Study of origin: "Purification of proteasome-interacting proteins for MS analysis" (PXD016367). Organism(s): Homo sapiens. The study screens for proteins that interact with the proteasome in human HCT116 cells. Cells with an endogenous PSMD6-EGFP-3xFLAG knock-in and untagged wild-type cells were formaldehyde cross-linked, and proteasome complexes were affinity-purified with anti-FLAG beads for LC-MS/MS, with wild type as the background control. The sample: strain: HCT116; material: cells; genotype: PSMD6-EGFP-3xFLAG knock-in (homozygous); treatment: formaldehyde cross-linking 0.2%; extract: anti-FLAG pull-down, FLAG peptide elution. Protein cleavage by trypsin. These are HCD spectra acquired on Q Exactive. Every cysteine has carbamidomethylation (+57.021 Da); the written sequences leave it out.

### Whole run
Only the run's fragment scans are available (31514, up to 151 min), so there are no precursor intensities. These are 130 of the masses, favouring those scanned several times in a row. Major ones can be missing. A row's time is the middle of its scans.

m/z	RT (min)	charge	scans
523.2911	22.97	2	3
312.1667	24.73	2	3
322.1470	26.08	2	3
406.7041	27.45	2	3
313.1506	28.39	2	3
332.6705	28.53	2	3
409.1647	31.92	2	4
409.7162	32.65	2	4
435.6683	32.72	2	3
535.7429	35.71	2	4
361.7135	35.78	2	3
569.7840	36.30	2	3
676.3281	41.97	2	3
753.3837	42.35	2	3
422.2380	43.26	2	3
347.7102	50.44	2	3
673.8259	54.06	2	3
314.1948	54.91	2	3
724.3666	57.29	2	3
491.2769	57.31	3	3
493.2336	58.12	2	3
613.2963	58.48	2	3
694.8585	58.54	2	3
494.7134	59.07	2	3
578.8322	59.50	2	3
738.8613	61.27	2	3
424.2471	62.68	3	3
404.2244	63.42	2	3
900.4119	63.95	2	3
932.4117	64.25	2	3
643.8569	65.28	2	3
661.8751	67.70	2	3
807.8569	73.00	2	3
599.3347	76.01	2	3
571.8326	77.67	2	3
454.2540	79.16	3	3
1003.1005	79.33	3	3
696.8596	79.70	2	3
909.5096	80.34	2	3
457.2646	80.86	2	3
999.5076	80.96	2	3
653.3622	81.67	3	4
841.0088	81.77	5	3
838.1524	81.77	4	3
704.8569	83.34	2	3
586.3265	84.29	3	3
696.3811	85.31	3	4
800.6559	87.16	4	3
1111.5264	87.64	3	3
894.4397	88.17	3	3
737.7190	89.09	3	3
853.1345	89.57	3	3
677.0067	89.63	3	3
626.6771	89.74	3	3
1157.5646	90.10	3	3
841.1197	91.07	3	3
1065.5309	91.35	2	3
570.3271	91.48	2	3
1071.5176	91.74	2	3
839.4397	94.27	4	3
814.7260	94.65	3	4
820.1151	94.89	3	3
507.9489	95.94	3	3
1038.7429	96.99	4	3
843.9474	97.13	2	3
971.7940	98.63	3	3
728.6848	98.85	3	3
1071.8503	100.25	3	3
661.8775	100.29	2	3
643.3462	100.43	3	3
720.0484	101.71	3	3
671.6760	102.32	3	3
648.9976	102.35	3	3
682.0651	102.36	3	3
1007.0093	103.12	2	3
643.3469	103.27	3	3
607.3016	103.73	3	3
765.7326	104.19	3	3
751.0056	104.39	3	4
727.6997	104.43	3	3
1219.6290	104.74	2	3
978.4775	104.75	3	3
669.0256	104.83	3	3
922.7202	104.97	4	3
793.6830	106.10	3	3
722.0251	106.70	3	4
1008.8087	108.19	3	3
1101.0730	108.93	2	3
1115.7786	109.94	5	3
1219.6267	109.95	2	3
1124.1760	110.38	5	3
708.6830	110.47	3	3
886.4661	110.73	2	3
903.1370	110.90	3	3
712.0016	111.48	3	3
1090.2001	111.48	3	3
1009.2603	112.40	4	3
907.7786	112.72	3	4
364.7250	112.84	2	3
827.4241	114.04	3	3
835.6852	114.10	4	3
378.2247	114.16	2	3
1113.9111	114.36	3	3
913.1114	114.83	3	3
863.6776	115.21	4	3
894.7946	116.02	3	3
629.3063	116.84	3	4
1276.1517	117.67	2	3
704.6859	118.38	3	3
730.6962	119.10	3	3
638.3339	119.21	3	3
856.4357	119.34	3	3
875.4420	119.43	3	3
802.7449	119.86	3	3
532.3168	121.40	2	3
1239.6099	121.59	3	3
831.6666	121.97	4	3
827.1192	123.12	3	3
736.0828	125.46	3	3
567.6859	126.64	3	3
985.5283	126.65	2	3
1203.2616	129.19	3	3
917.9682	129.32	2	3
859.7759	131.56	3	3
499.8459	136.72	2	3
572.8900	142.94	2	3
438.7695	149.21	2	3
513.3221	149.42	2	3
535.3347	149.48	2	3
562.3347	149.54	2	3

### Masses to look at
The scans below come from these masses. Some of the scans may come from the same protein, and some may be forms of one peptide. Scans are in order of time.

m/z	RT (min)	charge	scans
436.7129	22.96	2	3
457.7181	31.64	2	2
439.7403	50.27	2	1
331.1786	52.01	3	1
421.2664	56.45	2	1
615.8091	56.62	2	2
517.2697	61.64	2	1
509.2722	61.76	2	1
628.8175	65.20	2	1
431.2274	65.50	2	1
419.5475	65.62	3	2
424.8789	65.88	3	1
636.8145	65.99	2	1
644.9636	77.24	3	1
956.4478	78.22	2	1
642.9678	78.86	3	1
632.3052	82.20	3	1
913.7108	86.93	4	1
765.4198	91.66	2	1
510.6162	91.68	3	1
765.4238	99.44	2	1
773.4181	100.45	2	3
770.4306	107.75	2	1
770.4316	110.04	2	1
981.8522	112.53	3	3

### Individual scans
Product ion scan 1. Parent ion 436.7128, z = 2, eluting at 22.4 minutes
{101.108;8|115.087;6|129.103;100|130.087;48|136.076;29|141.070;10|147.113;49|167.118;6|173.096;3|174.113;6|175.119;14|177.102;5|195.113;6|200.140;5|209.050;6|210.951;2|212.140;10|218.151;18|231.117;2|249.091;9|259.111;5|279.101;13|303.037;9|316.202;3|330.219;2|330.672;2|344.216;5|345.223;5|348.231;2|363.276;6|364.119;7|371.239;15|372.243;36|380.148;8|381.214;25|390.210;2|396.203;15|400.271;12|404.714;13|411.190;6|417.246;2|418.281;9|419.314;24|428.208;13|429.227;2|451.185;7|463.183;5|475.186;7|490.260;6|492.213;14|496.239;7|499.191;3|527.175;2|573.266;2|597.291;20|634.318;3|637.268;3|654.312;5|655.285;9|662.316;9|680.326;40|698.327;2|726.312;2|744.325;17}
Leading candidate: KM[Oxidation]TDYAK (almost certain)
Protein: 26S proteasome non-ATPase regulatory subunit 8 (PSMD8, P48556)
Peaks accounted for: a1 101.108; y1-H2O 129.103; y1-NH3 130.087; immonium Y 136.076; y1 147.113; y2-H2O 200.140; b2-CH4SO 212.140; y2 218.151; b2-NH3 259.111; int M[Oxidation]TD 364.119; int TDY 380.148; y3 381.214; prec-CH4SO++ 404.714; int TDYA 451.185; b4-NH3 475.186; b4 492.213; y4 496.239; y5 597.291; b5-H2O 637.268; b6-CH4SO 662.316; y6-CH4SO 680.326; b6 726.312; y6 744.325

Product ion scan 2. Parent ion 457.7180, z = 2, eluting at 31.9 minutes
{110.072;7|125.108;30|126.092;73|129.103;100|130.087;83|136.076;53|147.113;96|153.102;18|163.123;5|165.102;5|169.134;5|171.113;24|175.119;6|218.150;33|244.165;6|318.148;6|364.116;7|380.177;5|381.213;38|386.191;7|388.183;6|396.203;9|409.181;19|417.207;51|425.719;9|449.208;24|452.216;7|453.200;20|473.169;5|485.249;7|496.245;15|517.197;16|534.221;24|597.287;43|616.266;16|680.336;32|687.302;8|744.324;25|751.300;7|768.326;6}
Against scan 1, this peptide measures about 42.01 Da heavier. Recurring here: that scan's y1, y2, y3, y4, y5 and y6. Shifted by that mass: that scan's b4 to 534.221, b6 to 768.326.
Leading candidate: [Acetyl]-KM[Oxidation]TDYAK (highly likely)
Protein: 26S proteasome non-ATPase regulatory subunit 8 (PSMD8, P48556)
Peaks accounted for: y1-H2O 129.103; y1-NH3 130.087; immonium Y 136.076; y1 147.113; b1 171.113; y2 218.150; b2 318.148; int M[Oxidation]TD 364.116; y3 381.213; prec-CH4SO++ 425.719; prec-NH3++ 449.208; y4 496.245; b4-NH3 517.197; b4 534.221; y5 597.287; y6 744.324; b6-NH3 751.300; b6 768.326

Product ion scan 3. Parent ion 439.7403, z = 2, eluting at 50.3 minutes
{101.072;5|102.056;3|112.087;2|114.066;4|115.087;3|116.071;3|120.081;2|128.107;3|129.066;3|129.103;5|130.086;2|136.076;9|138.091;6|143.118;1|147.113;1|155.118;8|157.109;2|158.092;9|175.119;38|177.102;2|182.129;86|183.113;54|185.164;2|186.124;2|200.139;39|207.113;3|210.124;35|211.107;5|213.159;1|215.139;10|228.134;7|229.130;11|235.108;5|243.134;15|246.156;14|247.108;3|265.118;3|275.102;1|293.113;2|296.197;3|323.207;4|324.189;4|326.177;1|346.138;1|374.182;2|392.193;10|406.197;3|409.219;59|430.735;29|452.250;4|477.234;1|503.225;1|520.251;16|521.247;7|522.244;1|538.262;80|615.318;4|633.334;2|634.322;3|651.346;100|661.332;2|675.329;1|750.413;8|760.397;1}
Leading candidate: QVIEYAR (almost certain)
Protein: 26S proteasome non-ATPase regulatory subunit 8 (PSMD8, P48556)
Peaks accounted for: a1 101.072; immonium E 102.056; immonium R-NH3 112.087; immonium Y 136.076; y1-H2O 157.109; y1-NH3 158.092; y1 175.119; int VI-CO 185.164; a2 200.139; int YA-CO 207.113; b2-H2O 210.124; b2-NH3 211.107; int VI 213.159; int IE-CO 215.139; b2 228.134; y2-NH3 229.130; int YA 235.108; int IE 243.134; y2 246.156; int EY-CO 265.118; int EY-H2O 275.102; int EY 293.113; b3-H2O 323.207; b3-NH3 324.189; y5++ 326.177; y3-NH3 392.193; int IEY 406.197; y3 409.219; prec-H2O++ 430.735; b4-H2O 452.250; int IEYA 477.234; y4-H2O 520.251; y4 538.262; b5-H2O 615.318; y5-NH3 634.322; y5 651.346; y6 750.413

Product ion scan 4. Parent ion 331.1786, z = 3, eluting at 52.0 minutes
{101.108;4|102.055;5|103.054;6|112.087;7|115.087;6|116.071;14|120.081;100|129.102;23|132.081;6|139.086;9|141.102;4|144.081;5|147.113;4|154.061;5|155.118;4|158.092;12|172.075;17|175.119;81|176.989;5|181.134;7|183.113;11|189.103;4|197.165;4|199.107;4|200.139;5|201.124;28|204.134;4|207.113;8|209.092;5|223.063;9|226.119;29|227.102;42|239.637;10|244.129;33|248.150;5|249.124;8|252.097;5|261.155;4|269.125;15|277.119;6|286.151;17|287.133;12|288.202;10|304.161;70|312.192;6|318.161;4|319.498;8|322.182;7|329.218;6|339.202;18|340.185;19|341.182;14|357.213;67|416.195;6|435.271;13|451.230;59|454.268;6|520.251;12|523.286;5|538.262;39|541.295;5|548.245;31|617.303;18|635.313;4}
Leading candidate: KDIPSFER (almost certain)
Protein: 26S proteasome non-ATPase regulatory subunit 8 (PSMD8, P48556)
Peaks accounted for: a1 101.108; immonium E 102.055; immonium R-NH3 112.087; immonium F 120.081; y1-NH3 158.092; y1 175.119; y3++ 226.119; b2-NH3 227.102; b2 244.129; int FE-CO 249.124; int FE 277.119; y2-H2O 286.151; y2-NH3 287.133; y2 304.161; y5++ 318.161; a3 329.218; b3-H2O 339.202; b3-NH3 340.185; b3 357.213; y3 451.230; b4 454.268; y4-H2O 520.251; b5-H2O 523.286; y4 538.262; b5 541.295; y5-H2O 617.303; y5 635.313

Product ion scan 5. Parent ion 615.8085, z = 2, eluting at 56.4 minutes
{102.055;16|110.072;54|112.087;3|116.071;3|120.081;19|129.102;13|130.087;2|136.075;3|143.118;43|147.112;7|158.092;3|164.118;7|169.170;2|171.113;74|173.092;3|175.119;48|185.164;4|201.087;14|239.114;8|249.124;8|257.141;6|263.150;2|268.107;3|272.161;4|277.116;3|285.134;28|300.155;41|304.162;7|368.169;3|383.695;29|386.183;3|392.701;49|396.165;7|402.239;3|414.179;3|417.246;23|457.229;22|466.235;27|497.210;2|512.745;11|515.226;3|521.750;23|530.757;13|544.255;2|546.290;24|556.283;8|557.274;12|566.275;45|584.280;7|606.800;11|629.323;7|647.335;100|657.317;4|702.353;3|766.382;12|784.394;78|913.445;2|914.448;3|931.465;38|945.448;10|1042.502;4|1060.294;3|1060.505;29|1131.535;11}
Leading candidate: VAEFHTELER (almost certain)
Protein: 26S proteasome non-ATPase regulatory subunit 8 (PSMD8, P48556)
Peaks accounted for: immonium E 102.055; immonium H 110.072; immonium R-NH3 112.087; immonium F 120.081; a2 143.118; y1-NH3 158.092; b2 171.113; int AE-CO 173.092; y1 175.119; int AE 201.087; int HT 239.114; int EF-CO 249.124; int FH-CO 257.141; a3 272.161; int EF 277.116; int FH 285.134; b3 300.155; y2 304.162; int FHT-H2O 368.169; y6-H2O++ 383.695; int FHT 386.183; y6++ 392.701; int EFH-H2O 396.165; int EFH 414.179; y3 417.246; y7-H2O++ 457.229; y7++ 466.235; int EFHT 515.226; y8-H2O++ 521.750; y8++ 530.757; y4 546.290; a5 556.283; y9-H2O++ 557.274; y9++ 566.275; b5 584.280; prec-H2O++ 606.800; y5-H2O 629.323; y5 647.335; y6-H2O 766.382; y6 784.394; y7-H2O 913.445; y7-H2O M+1 914.448; y7 931.465; y8-H2O 1042.502; y8 1060.505; y9 1131.535

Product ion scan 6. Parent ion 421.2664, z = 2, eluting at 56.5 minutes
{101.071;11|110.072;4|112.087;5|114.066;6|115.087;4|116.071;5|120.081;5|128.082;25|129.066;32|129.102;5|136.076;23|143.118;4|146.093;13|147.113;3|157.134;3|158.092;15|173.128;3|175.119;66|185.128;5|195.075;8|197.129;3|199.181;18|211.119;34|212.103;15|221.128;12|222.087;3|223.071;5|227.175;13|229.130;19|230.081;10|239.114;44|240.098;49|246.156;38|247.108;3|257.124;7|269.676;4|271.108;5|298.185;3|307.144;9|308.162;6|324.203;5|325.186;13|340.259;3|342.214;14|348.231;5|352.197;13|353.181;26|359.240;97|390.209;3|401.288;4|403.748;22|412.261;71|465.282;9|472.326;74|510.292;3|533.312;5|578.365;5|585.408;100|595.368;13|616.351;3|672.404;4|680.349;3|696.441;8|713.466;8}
Leading candidate: QQLILAR (almost certain)
Protein: 26S proteasome non-ATPase regulatory subunit 8 (PSMD8, P48556)
Peaks accounted for: a1 101.071; immonium R-NH3 112.087; int LA-CO 157.134; y1-NH3 158.092; y1 175.119; int LA 185.128; int LI-CO 199.181; int LI 227.175; a2 229.130; b2-H2O 239.114; b2-NH3 240.098; y2 246.156; b2 257.124; int LIL 340.259; a3 342.214; b3-H2O 352.197; b3-NH3 353.181; y3 359.240; prec-H2O++ 412.261; b4-H2O 465.282; y4 472.326; b5-H2O 578.365; y5 585.408; y6-NH3 696.441; y6 713.466

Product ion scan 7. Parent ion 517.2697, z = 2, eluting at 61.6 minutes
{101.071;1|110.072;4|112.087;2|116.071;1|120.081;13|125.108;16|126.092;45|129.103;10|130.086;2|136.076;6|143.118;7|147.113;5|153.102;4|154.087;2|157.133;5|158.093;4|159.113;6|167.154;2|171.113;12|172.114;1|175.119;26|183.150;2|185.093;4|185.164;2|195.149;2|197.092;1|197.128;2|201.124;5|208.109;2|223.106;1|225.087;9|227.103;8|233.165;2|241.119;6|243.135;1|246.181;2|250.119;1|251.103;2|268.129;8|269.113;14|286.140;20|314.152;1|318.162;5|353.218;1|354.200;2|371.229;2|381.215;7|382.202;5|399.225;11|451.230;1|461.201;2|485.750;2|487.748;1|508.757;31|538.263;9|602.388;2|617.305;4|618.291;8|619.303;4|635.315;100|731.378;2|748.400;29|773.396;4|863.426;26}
Against scan 4, this peptide measures about 42.01 Da heavier. Shared peaks include that scan's y1, y3, y4, y5 and y5++. Moved by the same mass: scan 4's b2 to 286.140, b3 to 399.225.
Leading candidate: [Acetyl]-KDIPSFER (highly likely)
Protein: 26S proteasome non-ATPase regulatory subunit 8 (PSMD8, P48556)
Peaks accounted for: immonium R-NH3 112.087; immonium F 120.081; a1 143.118; y1-NH3 158.093; b1 171.113; y1 175.119; int PS 185.093; b2-H2O 268.129; b2-NH3 269.113; b2 286.140; y5++ 318.162; a3 371.229; b3-H2O 381.215; b3-NH3 382.202; b3 399.225; y3 451.230; int PSFE 461.201; prec-NH3++ 508.757; y4 538.263; y5-H2O 617.305; y5-NH3 618.291; y5 635.315; y6-NH3 731.378; y6 748.400; y7 863.426

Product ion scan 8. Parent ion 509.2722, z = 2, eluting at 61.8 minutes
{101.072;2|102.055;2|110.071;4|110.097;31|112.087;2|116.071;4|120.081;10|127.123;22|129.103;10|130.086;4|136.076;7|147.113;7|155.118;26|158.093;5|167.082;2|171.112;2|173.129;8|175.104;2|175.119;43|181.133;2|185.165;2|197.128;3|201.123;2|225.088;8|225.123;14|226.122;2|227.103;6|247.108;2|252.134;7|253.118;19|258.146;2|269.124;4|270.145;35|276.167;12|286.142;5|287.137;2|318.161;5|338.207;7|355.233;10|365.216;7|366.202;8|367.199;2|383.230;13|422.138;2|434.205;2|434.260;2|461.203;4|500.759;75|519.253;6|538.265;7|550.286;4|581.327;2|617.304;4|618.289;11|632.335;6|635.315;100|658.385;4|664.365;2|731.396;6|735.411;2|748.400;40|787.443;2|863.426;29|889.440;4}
Relative to scan 4, this peptide measures about 26.02 Da heavier. Shared peaks include that scan's y1, y4, y5 and y5++. Shifted by that mass: scan 4's b2 to 270.145, b3 to 383.230.
Leading candidate: [Delta:H(2)C(2)]-KDIPSFER (highly likely)
Protein: 26S proteasome non-ATPase regulatory subunit 8 (PSMD8, P48556)
Peaks accounted for: immonium E 102.055; immonium R-NH3 112.087; immonium F 120.081; a1 127.123; b1 155.118; y1-NH3 158.093; y1 175.119; b2-H2O 252.134; b2-NH3 253.118; b2 270.145; y2-NH3 287.137; y5++ 318.161; a3 355.233; b3-H2O 365.216; b3-NH3 366.202; b3 383.230; y3-NH3 434.205; int PSFE 461.203; prec-NH3++ 500.759; y4 538.265; b5-NH3 550.286; y5-H2O 617.304; y5-NH3 618.289; y5 635.315; y6 748.400; y7 863.426

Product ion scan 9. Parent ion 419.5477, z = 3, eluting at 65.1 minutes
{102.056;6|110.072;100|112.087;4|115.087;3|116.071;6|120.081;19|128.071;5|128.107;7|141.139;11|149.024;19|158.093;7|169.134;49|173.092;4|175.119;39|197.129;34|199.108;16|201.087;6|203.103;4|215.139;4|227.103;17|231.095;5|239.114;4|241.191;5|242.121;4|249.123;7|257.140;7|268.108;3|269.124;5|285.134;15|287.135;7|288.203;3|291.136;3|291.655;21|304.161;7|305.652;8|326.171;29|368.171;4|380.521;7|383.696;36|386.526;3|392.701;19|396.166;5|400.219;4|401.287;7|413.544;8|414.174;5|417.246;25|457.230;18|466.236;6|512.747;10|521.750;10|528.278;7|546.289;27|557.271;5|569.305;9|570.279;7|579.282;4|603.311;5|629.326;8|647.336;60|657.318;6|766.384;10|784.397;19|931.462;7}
Against scan 5, this peptide measures about 26.02 Da heavier. Shared peaks include scan 5's y2, y3, y4, y5, y6, y6++, y7 and y7++. Moved by the same mass: scan 5's b2 to 197.129, b3 to 326.171.
Leading candidate: [Delta:H(2)C(2)]-VAEFHTELER (highly likely)
Protein: 26S proteasome non-ATPase regulatory subunit 8 (PSMD8, P48556)
Peaks accounted for: immonium E 102.056; immonium H 110.072; immonium R-NH3 112.087; immonium F 120.081; y1-NH3 158.093; a2 169.134; int AE-CO 173.092; y1 175.119; b2 197.129; int AE 201.087; int HT 239.114; int FH-CO 257.140; int FH 285.134; y2-NH3 287.135; y2 304.161; b5++ 305.652; b3 326.171; y6-H2O++ 383.696; y6++ 392.701; y3-NH3 400.219; prec-H2O+++ 413.544; y3 417.246; y7-H2O++ 457.230; y7++ 466.236; y8-H2O++ 521.750; y4-H2O 528.278; y4 546.289; y9-H2O++ 557.271; y5-H2O 629.326; y5 647.336; y6-H2O 766.384; y6 784.397; y7 931.462

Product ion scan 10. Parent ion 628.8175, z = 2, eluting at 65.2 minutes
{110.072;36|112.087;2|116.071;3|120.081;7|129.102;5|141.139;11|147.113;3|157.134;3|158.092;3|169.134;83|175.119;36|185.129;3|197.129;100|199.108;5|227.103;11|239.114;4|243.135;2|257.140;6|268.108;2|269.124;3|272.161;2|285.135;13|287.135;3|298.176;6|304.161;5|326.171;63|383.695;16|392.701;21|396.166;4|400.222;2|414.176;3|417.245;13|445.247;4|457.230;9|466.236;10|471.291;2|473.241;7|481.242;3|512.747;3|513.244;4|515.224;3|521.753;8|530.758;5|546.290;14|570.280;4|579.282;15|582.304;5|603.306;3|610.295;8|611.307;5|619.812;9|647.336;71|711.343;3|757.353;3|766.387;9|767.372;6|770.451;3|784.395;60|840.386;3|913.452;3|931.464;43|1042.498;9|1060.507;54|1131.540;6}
Same neutral mass as scan 9, in a different charge state and at about the same time. Shared peaks include scan 9's y2, y3, y4, y5, y6, y6++, y7 and y7++.
Leading candidate: [Delta:H(2)C(2)]-VAEFHTELER (highly likely)
Protein: 26S proteasome non-ATPase regulatory subunit 8 (PSMD8, P48556)
Peaks accounted for: immonium H 110.072; immonium R-NH3 112.087; immonium F 120.081; y1-NH3 158.092; a2 169.134; y1 175.119; b2 197.129; int HT 239.114; int EL 243.135; int FH-CO 257.140; int FH 285.135; y2-NH3 287.135; a3 298.176; y2 304.161; b3 326.171; y6-H2O++ 383.695; y6++ 392.701; int EFH-H2O 396.166; y3-NH3 400.222; int EFH 414.176; y3 417.245; a4 445.247; y7-H2O++ 457.230; y7++ 466.236; b4 473.241; int HTEL 481.242; int EFHT 515.224; y8-H2O++ 521.753; y8++ 530.758; y4 546.290; a5 582.304; b5 610.295; prec-H2O++ 619.812; y5 647.336; b6 711.343; y6-H2O 766.387; y6-NH3 767.372; y6 784.395; b7 840.386; y7-H2O 913.452; y7 931.464; y8-H2O 1042.498; y8 1060.507; y9 1131.540

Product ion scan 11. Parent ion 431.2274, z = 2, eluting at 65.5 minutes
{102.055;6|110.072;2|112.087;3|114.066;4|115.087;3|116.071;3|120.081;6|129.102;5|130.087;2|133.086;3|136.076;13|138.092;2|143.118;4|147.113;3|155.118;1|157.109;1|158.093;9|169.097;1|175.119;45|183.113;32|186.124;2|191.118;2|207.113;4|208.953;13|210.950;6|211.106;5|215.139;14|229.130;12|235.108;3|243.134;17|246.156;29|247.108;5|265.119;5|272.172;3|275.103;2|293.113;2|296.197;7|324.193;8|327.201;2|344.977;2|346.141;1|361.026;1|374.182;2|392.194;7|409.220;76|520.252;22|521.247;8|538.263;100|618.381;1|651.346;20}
Relative to scan 3, the neutral mass is about 17.03 Da lighter. The peaks in common include scan 3's y1, y2, y3, y4 and y5. Moved by the same mass: scan 3's b2 to 211.106.
Leading candidate: [Gln->pyro-Glu]-QVIEYAR (almost certain)
Protein: 26S proteasome non-ATPase regulatory subunit 8 (PSMD8, P48556)
Peaks accounted for: immonium E 102.055; immonium R-NH3 112.087; immonium Y 136.076; y1-H2O 157.109; y1-NH3 158.093; y1 175.119; a2 183.113; int YA-CO 207.113; b2 211.106; int IE-CO 215.139; y2-NH3 229.130; int YA 235.108; int IE 243.134; y2 246.156; int EY-CO 265.119; int EY-H2O 275.103; int EY 293.113; a3 296.197; b3 324.193; y3-NH3 392.194; y3 409.220; y4-H2O 520.252; y4 538.263; y5 651.346

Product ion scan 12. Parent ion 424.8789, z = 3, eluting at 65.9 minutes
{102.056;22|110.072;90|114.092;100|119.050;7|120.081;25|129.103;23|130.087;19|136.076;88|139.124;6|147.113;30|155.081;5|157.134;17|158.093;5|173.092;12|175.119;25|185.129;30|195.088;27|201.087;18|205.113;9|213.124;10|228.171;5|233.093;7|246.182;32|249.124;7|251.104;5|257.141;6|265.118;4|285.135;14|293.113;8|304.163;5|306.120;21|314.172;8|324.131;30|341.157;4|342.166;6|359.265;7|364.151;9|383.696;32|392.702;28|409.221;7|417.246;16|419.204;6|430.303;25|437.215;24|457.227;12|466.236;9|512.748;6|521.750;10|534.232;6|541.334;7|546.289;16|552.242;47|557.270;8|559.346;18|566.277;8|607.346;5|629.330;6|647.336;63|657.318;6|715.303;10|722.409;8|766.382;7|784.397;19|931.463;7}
Compared with scan 5, this peptide measures about 42.01 Da heavier. Shared peaks include that scan's y3, y4, y5, y6, y6++, y7, y7++ and y9++. Shifted by that mass: scan 5's b2 to 213.124, b3 to 342.166.
Leading candidate: [Acetyl]-VAEFHTELER (highly likely)
Protein: 26S proteasome non-ATPase regulatory subunit 8 (PSMD8, P48556)
Peaks accounted for: immonium E 102.056; immonium H 110.072; a1 114.092; immonium F 120.081; y1-NH3 158.093; int AE-CO 173.092; y1 175.119; a2 185.129; int AE 201.087; b2 213.124; int FH-CO 257.141; int FH 285.135; y2 304.163; a3 314.172; b3 342.166; y6-H2O++ 383.696; y6++ 392.702; y3 417.246; prec-NH3+++ 419.204; y7-H2O++ 457.227; y7++ 466.236; y8-H2O++ 521.750; y4 546.289; y9-H2O++ 557.270; y9++ 566.277; y5-H2O 629.330; y5 647.336; y6-H2O 766.382; y6 784.397; y7 931.463

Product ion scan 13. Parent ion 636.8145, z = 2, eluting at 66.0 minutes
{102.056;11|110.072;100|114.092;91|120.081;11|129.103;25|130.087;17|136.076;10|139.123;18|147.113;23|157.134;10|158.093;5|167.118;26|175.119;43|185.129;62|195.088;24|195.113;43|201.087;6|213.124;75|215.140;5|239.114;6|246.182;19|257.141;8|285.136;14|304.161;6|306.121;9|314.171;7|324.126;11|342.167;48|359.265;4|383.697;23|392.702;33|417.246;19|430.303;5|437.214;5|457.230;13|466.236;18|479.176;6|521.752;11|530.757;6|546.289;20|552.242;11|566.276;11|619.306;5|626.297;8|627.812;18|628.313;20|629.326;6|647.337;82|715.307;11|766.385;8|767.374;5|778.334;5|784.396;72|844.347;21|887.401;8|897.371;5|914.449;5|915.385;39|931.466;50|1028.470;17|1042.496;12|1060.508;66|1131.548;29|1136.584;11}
Same neutral mass as scan 12, in a different charge state and at about the same time. The peaks in common include that scan's y3, y4, y5, y6, y6++, y7, y7++ and y9++.
Leading candidate: [Acetyl]-VAEFHTELER (highly likely)
Protein: 26S proteasome non-ATPase regulatory subunit 8 (PSMD8, P48556)
Peaks accounted for: immonium E 102.056; immonium H 110.072; a1 114.092; immonium F 120.081; y1-NH3 158.093; y1 175.119; a2 185.129; b2-H2O 195.113; int AE 201.087; b2 213.124; int HT 239.114; int FH-CO 257.141; int FH 285.136; y2 304.161; a3 314.171; b3 342.167; y6-H2O++ 383.697; y6++ 392.702; y3 417.246; y7-H2O++ 457.230; y7++ 466.236; y8-H2O++ 521.752; y8++ 530.757; y4 546.289; y9++ 566.276; b5 626.297; prec-H2O++ 627.812; prec-H2O++ M+1 628.313; y5-H2O 629.326; y5 647.337; y6-H2O 766.385; y6-NH3 767.374; y6 784.396; y7 931.466; y8-H2O 1042.496; y8 1060.508; y9 1131.548

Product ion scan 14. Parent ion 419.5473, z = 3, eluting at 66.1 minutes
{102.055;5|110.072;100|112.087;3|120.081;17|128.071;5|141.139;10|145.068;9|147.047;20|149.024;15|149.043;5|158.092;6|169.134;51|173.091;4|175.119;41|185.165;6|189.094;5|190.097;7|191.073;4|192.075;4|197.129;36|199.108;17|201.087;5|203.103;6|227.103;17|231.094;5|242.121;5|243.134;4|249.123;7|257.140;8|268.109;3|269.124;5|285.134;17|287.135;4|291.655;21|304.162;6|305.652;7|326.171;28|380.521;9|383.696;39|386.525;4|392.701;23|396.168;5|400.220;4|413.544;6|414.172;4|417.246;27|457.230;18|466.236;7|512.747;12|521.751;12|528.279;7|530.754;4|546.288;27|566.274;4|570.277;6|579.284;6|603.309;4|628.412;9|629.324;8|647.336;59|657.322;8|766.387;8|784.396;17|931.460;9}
Same neutral mass as scan 10, at another charge. Recurring here: that scan's y3, y4, y5, y6, y6++, y7, y7++ and y8++.
Leading candidate: [Delta:H(2)C(2)]-VAEFHTELER (highly likely)
Protein: 26S proteasome non-ATPase regulatory subunit 8 (PSMD8, P48556)
Peaks accounted for: immonium E 102.055; immonium H 110.072; immonium R-NH3 112.087; immonium F 120.081; y1-NH3 158.092; a2 169.134; int AE-CO 173.091; y1 175.119; b2 197.129; int AE 201.087; int EL 243.134; int FH-CO 257.140; int FH 285.134; y2-NH3 287.135; y2 304.162; b5++ 305.652; b3 326.171; y6-H2O++ 383.696; y6++ 392.701; y3-NH3 400.220; prec-H2O+++ 413.544; y3 417.246; y7-H2O++ 457.230; y7++ 466.236; y8-H2O++ 521.751; y4-H2O 528.279; y8++ 530.754; y4 546.288; y9++ 566.274; y5-H2O 629.324; y5 647.336; y6-H2O 766.387; y6 784.396; y7 931.460

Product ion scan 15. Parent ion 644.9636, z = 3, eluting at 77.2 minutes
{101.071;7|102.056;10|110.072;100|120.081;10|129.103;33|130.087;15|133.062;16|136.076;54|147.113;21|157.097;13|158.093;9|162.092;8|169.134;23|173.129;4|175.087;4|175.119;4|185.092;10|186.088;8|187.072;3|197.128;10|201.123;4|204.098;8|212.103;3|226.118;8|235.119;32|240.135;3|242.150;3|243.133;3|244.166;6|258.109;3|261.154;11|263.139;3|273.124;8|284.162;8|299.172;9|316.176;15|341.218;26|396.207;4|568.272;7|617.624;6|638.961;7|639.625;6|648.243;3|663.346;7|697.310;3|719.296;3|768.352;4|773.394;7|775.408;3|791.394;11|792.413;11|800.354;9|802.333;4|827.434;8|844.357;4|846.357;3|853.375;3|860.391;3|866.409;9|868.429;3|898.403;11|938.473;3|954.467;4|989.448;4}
Leading candidate: HPVSLEQYLM[Oxidation]EGSYNK and a sodium ion in place of a proton (+21.982 Da), position not fixed by the fragments (highly likely)
Protein: 26S proteasome non-ATPase regulatory subunit 8 (PSMD8, P48556)
Peaks accounted for: immonium Q 101.071; immonium E 102.056; immonium H 110.072; y1-H2O 129.103; y1-NH3 130.087; immonium Y 136.076; y1 147.113; int PV-CO 169.134; int SL-CO 173.129; int PV 197.128; int SL 201.123; y3-NH3++ 204.098; b2 235.119; int LE 243.133; int EQ 258.109; y2 261.154; int PVS 284.162; b3-H2O 316.176; b7++ 396.207; y5 568.272; prec-H2O+++ 638.961; b6 663.346; y6 719.296; y13-CH4SO++ 768.352; b7-H2O 773.394; b7 791.394; y13++ 800.354; y7-CH4SO 802.333; y15-CH4SO++ 866.409; y15++ 898.403; b8 954.467

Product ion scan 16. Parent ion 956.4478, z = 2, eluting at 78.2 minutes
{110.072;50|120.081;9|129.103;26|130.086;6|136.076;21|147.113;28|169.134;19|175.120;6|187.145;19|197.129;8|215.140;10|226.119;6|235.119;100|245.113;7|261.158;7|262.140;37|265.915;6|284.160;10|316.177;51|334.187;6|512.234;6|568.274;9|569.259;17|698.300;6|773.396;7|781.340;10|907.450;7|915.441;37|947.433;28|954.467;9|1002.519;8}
Against scan 15, the neutral mass is about 20.99 Da lighter. Recurring here: scan 15's b2, b8 and y1. Shifted by that mass: that scan's y6 to 698.300.
Leading candidate: HPVSLEQYLM[Oxidation]EGSYN[Deamidated]K (almost certain)
Protein: 26S proteasome non-ATPase regulatory subunit 8 (PSMD8, P48556)
Peaks accounted for: immonium H 110.072; y1-H2O 129.103; y1-NH3 130.086; immonium Y 136.076; y1 147.113; int PV-CO 169.134; int PV 197.129; b2 235.119; y2-NH3 245.113; y2 262.140; int PVS 284.160; b3-H2O 316.177; b3 334.187; y4 512.234; y5 569.259; y6 698.300; b7-H2O 773.396; y13-NH3++ 781.340; prec-H2O++ 947.433; b8 954.467

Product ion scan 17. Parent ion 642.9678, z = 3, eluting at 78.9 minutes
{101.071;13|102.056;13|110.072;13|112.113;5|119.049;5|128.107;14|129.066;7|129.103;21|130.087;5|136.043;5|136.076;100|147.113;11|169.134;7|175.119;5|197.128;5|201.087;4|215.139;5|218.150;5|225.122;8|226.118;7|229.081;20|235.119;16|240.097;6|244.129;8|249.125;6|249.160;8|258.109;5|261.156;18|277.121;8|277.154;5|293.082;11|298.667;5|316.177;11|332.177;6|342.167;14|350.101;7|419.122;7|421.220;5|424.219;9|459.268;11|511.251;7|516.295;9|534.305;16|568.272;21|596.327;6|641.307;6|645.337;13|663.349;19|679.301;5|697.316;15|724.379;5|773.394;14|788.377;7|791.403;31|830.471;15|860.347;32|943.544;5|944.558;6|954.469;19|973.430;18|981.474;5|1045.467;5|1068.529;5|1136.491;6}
Relative to scan 15, the neutral mass is about 5.99 Da lighter. The peaks in common include that scan's b2, b6, b7, b8, y1, y2 and y5.
Leading candidate: HPVSLEQYLM[Dioxidation]EGSYNK (highly likely)
Protein: 26S proteasome non-ATPase regulatory subunit 8 (PSMD8, P48556)
Peaks accounted for: immonium Q 101.071; immonium E 102.056; immonium H 110.072; y1-H2O 129.103; y1-NH3 130.087; immonium Y 136.076; y1 147.113; int PV-CO 169.134; int PV 197.128; b2 235.119; int EQ-H2O 240.097; y2-NH3 244.129; int LM[Dioxidation]-CO 249.125; int YL-CO 249.160; int EQ 258.109; y2 261.156; int LM[Dioxidation] 277.121; int YL 277.154; int M[Dioxidation]E 293.082; b3-H2O 316.177; b6++ 332.177; int M[Dioxidation]EG 350.101; b4 421.220; y3 424.219; y4 511.251; b5-H2O 516.295; b5 534.305; y5 568.272; b6-H2O 645.337; b6 663.349; y6-H2O 679.301; y6 697.316; b7-H2O 773.394; b7 791.403; y7 860.347; b8 954.469; y8 973.430; y9 1136.491

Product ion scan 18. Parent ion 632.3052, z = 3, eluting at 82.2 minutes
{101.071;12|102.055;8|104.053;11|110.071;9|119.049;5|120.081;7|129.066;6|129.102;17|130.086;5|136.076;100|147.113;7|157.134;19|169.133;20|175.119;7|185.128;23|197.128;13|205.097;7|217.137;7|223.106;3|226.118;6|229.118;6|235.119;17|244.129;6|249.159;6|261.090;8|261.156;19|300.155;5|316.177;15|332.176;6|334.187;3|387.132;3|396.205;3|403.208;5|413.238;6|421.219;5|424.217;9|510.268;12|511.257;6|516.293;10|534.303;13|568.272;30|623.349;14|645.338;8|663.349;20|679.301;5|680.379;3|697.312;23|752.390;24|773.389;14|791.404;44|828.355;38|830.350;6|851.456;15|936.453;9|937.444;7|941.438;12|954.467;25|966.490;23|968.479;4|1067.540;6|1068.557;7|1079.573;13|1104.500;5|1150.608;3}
Compared with scan 17, the neutral mass is about 31.99 Da lighter. Recurring here: that scan's b6++, b7, b8, y1, y2, y3, y5 and y6. Shifted by that mass: scan 17's y7 to 828.355, y8 to 941.438, y9 to 1104.500.
Leading candidate: HPVSLEQYLMEGSYNK (almost certain)
Protein: 26S proteasome non-ATPase regulatory subunit 8 (PSMD8, P48556)
Peaks accounted for: immonium Q 101.071; immonium E 102.055; immonium M 104.053; immonium H 110.071; y1-H2O 129.102; y1-NH3 130.086; immonium Y 136.076; y1 147.113; int PV-CO 169.133; int PV 197.128; b2 235.119; y2-NH3 244.129; int ME 261.090; y2 261.156; b3-H2O 316.177; b6++ 332.176; b3 334.187; b7++ 396.205; b4-H2O 403.208; b4 421.219; y3 424.217; b5-H2O 516.293; b5 534.303; y5 568.272; b6-H2O 645.338; b6 663.349; y6-H2O 679.301; y6 697.312; b7-H2O 773.389; b7 791.404; y7 828.355; b8-H2O 936.453; b8-NH3 937.444; y8 941.438; b8 954.467; y9 1104.500

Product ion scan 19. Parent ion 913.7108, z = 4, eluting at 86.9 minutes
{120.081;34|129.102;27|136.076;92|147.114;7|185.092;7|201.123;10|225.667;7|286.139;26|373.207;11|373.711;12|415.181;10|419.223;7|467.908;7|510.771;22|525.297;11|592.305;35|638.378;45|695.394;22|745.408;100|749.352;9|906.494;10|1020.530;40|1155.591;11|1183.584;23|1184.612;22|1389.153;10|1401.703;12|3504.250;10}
Leading candidate: [Delta:H(2)C(2)]-RGWVLGPNNYYSFASQQQKPEDTTIPSTELAK (less likely)
Protein: 26S proteasome non-ATPase regulatory subunit 8 (PSMD8, P48556), if the peptide is right
Peaks accounted for: immonium F 120.081; y1-H2O 129.102; immonium Y 136.076; y1 147.114; int PS 185.092; y2-NH3 201.123; int PST 286.139; y7++ 373.207; int PSTE 415.181; b9++ 510.771; b4 525.297; b10++ 592.305; b5 638.378; b6 695.394; y7 745.408; b8 906.494; b9 1020.530; b10 1183.584; b24-NH3++ 1389.153; y13 1401.703

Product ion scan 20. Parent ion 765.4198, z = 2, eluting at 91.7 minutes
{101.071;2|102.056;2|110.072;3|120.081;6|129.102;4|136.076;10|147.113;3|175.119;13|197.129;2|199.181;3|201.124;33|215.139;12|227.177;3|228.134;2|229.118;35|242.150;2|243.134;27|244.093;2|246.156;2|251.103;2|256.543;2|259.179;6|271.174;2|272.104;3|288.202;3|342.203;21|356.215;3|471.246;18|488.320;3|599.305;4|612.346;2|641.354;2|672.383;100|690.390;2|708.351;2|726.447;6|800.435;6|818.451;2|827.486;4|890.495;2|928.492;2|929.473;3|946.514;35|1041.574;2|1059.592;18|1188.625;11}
Leading candidate: DILEIGAQW[Oxidation]SILR (highly likely)
Protein: 26S proteasome non-ATPase regulatory subunit 8 (PSMD8, P48556)
Peaks accounted for: immonium Q 101.071; immonium E 102.056; y1 175.119; int IL-CO 199.181; a2 201.124; int LE-CO 215.139; int IL 227.177; b2 229.118; int IGA 242.150; int LE 243.134; y2-NH3 271.174; y2 288.202; b3 342.203; int ILE 356.215; b4 471.246; y4 488.320; b6 641.354; y5-H2O 672.383; y5 690.390; y6-H2O 800.435; y6 818.451; y8-H2O 928.492; y8-NH3 929.473; y8 946.514; y9-H2O 1041.574; y9 1059.592; y10 1188.625

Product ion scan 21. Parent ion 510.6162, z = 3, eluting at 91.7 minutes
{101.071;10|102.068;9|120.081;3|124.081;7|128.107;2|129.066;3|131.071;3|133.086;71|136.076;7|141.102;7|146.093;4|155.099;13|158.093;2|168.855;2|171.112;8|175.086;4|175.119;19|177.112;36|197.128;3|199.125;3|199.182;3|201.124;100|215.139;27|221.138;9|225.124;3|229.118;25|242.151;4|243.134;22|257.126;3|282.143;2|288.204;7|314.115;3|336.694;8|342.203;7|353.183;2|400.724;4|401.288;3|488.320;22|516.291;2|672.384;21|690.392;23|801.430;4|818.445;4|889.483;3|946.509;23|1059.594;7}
The same neutral mass as scan 20, at another charge and at about the same time. Recurring here: that scan's b3, y1, y2, y4, y5, y6, y8 and y9.
Leading candidate: DILEIGAQW[Oxidation]SILR (highly likely)
Protein: 26S proteasome non-ATPase regulatory subunit 8 (PSMD8, P48556)
Peaks accounted for: immonium Q 101.071; int GA 129.066; y1-NH3 158.093; int IG 171.112; y1 175.119; a2 201.124; int LE-CO 215.139; int LE-H2O 225.124; b2 229.118; int IGA 242.151; int LE 243.134; int GAQ 257.126; y2 288.204; y5-H2O++ 336.694; b3 342.203; y6-H2O++ 400.724; y3 401.288; y4 488.320; y5-H2O 672.384; y5 690.392; y6-NH3 801.430; y6 818.445; y7 889.483; y8 946.509; y9 1059.594

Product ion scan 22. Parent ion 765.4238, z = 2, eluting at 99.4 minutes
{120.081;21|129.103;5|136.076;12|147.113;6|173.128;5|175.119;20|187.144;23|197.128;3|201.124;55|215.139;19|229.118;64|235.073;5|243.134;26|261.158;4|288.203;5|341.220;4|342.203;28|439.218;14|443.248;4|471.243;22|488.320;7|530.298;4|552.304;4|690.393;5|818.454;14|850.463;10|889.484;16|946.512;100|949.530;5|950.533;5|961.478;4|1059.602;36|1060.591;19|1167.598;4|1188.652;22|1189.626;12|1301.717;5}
The same neutral mass as scan 21, at another charge, but 8 min later. Recurring here: that scan's y1, y2, y4, y5, y6, y7, y8 and y9.
Leading candidate: DILEIGAQW[Oxidation]SILR (highly likely)
Protein: 26S proteasome non-ATPase regulatory subunit 8 (PSMD8, P48556)
Peaks accounted for: y1 175.119; a2 201.124; int LE-CO 215.139; b2 229.118; int LE 243.134; y2 288.203; b3 342.203; a4 443.248; b4 471.243; y4 488.320; y9++ 530.298; y5 690.393; y6 818.454; y7 889.484; y8 946.512; y9 1059.602; y10 1188.652; y11 1301.717

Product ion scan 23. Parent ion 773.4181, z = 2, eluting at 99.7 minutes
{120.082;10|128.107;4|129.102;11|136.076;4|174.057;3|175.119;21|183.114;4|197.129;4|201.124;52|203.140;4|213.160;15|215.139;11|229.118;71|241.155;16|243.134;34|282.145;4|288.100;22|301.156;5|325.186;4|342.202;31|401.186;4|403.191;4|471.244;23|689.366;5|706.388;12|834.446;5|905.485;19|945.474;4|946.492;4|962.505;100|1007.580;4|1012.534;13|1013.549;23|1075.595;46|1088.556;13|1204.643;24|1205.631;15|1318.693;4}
Compared with scan 22, the neutral mass is about 15.99 Da heavier. Recurring here: scan 22's b2, b3, b4 and y1. Moved by the same mass: that scan's y5 to 706.388, y6 to 834.446, y7 to 905.485, y8 to 962.505, y9 to 1075.595.
Leading candidate: DILEIGAQW[Dioxidation]SILR (highly likely)
Protein: 26S proteasome non-ATPase regulatory subunit 8 (PSMD8, P48556)
Peaks accounted for: y1 175.119; a2 201.124; int LE-CO 215.139; b2 229.118; int LE 243.134; b3 342.202; b4 471.244; y5-NH3 689.366; y5 706.388; y6 834.446; y7 905.485; y8-NH3 945.474; y8 962.505; y9 1075.595

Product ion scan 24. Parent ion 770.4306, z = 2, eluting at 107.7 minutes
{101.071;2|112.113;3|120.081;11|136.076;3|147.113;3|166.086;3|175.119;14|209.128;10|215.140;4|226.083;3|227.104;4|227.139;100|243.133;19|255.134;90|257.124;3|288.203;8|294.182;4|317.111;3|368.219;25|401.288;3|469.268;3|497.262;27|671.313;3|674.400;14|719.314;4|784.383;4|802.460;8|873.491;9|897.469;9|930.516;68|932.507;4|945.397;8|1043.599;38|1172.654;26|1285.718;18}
Relative to scan 21, this peptide measures about 10.02 Da heavier. Shared peaks include scan 21's y1, y2 and y3.
Leading candidate: [Delta:H(2)C(2)]-DILEIGAQWSILR (more likely than not)
Protein: 26S proteasome non-ATPase regulatory subunit 8 (PSMD8, P48556), if the peptide is right
Peaks accounted for: immonium Q 101.071; y1 175.119; int LE-CO 215.140; a2 227.139; int LE 243.133; b2 255.134; int GAQ 257.124; y2 288.203; b3 368.219; y3 401.288; a4 469.268; b4 497.262; y5 674.400; y6 802.460; y7 873.491; y8 930.516; y9 1043.599; y10 1172.654; y11 1285.718

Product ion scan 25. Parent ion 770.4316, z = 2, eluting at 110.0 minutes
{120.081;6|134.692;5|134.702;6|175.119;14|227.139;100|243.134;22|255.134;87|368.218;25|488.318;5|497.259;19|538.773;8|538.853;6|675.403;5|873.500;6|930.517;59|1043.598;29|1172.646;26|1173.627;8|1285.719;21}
Leading candidate: [Delta:H(2)C(2)]-DILEIGAQWSILR (highly likely)
Protein: 26S proteasome non-ATPase regulatory subunit 8 (PSMD8, P48556)
Peaks accounted for: y1 175.119; a2 227.139; int LE 243.134; b2 255.134; b3 368.218; y4 488.318; b4 497.259; y7 873.500; y8 930.517; y9 1043.598; y10 1172.646; y11 1285.719

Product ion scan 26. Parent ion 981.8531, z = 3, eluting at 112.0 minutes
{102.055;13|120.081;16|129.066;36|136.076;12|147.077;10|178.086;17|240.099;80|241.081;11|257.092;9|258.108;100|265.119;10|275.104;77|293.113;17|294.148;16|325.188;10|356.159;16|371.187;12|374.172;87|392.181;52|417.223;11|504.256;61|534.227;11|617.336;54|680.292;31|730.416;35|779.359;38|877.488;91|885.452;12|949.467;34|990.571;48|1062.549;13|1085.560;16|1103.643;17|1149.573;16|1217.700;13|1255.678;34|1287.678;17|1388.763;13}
Leading candidate: EQLPESAYM[Oxidation]HQLLGLNLLFLLSQNR (highly likely)
Protein: 26S proteasome non-ATPase regulatory subunit 8 (PSMD8, P48556)
Peaks accounted for: a1 102.055; immonium F 120.081; immonium Y 136.076; b2-H2O 240.099; b2-NH3 241.081; b2 258.108; b3 371.187; y3 417.223; y4 504.256; y5 617.336; y6 730.416; y7 877.488; y8 990.571; y9 1103.643; y10 1217.700; b22-NH3++ 1255.678

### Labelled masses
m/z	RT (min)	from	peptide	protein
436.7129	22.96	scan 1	KM[Oxidation]TDYAK	PSMD8
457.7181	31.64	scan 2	[Acetyl]-KM[Oxidation]TDYAK	PSMD8
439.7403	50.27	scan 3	QVIEYAR	PSMD8
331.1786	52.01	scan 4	KDIPSFER	PSMD8
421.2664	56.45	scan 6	QQLILAR	PSMD8
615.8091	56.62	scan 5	VAEFHTELER	PSMD8
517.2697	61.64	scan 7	[Acetyl]-KDIPSFER	PSMD8
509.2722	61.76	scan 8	[Delta:H(2)C(2)]-KDIPSFER	PSMD8
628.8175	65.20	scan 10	[Delta:H(2)C(2)]-VAEFHTELER	PSMD8
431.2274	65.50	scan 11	[Gln->pyro-Glu]-QVIEYAR	PSMD8
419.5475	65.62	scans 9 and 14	[Delta:H(2)C(2)]-VAEFHTELER	PSMD8
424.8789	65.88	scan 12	[Acetyl]-VAEFHTELER	PSMD8
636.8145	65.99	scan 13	[Acetyl]-VAEFHTELER	PSMD8
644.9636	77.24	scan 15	HPVSLEQYLM[Oxidation]EGSYNK + a sodium ion in place of a proton (+21.982 Da) (site open)	PSMD8
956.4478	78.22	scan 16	HPVSLEQYLM[Oxidation]EGSYN[Deamidated]K	PSMD8
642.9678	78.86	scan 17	HPVSLEQYLM[Dioxidation]EGSYNK	PSMD8
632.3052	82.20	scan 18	HPVSLEQYLMEGSYNK	PSMD8
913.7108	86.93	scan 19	[Delta:H(2)C(2)]-RGWVLGPNNYYSFASQQQKPEDTTIPSTELAK (only a guess)	PSMD8, if the peptide is right
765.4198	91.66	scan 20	DILEIGAQW[Oxidation]SILR	PSMD8
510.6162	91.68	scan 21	DILEIGAQW[Oxidation]SILR	PSMD8
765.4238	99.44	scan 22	DILEIGAQW[Oxidation]SILR	PSMD8
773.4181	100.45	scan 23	DILEIGAQW[Dioxidation]SILR	PSMD8
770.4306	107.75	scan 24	[Delta:H(2)C(2)]-DILEIGAQWSILR (uncertain)	PSMD8, if the peptide is right
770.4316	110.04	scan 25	[Delta:H(2)C(2)]-DILEIGAQWSILR	PSMD8
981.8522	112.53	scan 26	EQLPESAYM[Oxidation]HQLLGLNLLFLLSQNR	PSMD8

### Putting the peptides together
- Scans 1, 2, 3, 4, 5, 6, 7, 8, 9, 10, 11, 12, 13, 14, 15, 16, 17, 18, 20, 21, 22, 23, 25 and 26: 8 peptides of 26S proteasome non-ATPase regulatory subunit 8 (PSMD8, P48556). These scans cover residues 139-166, 180-214, 228-243, 298-304 and 338-344 of its 350 residues. Scans 19 and 24 may belong here too.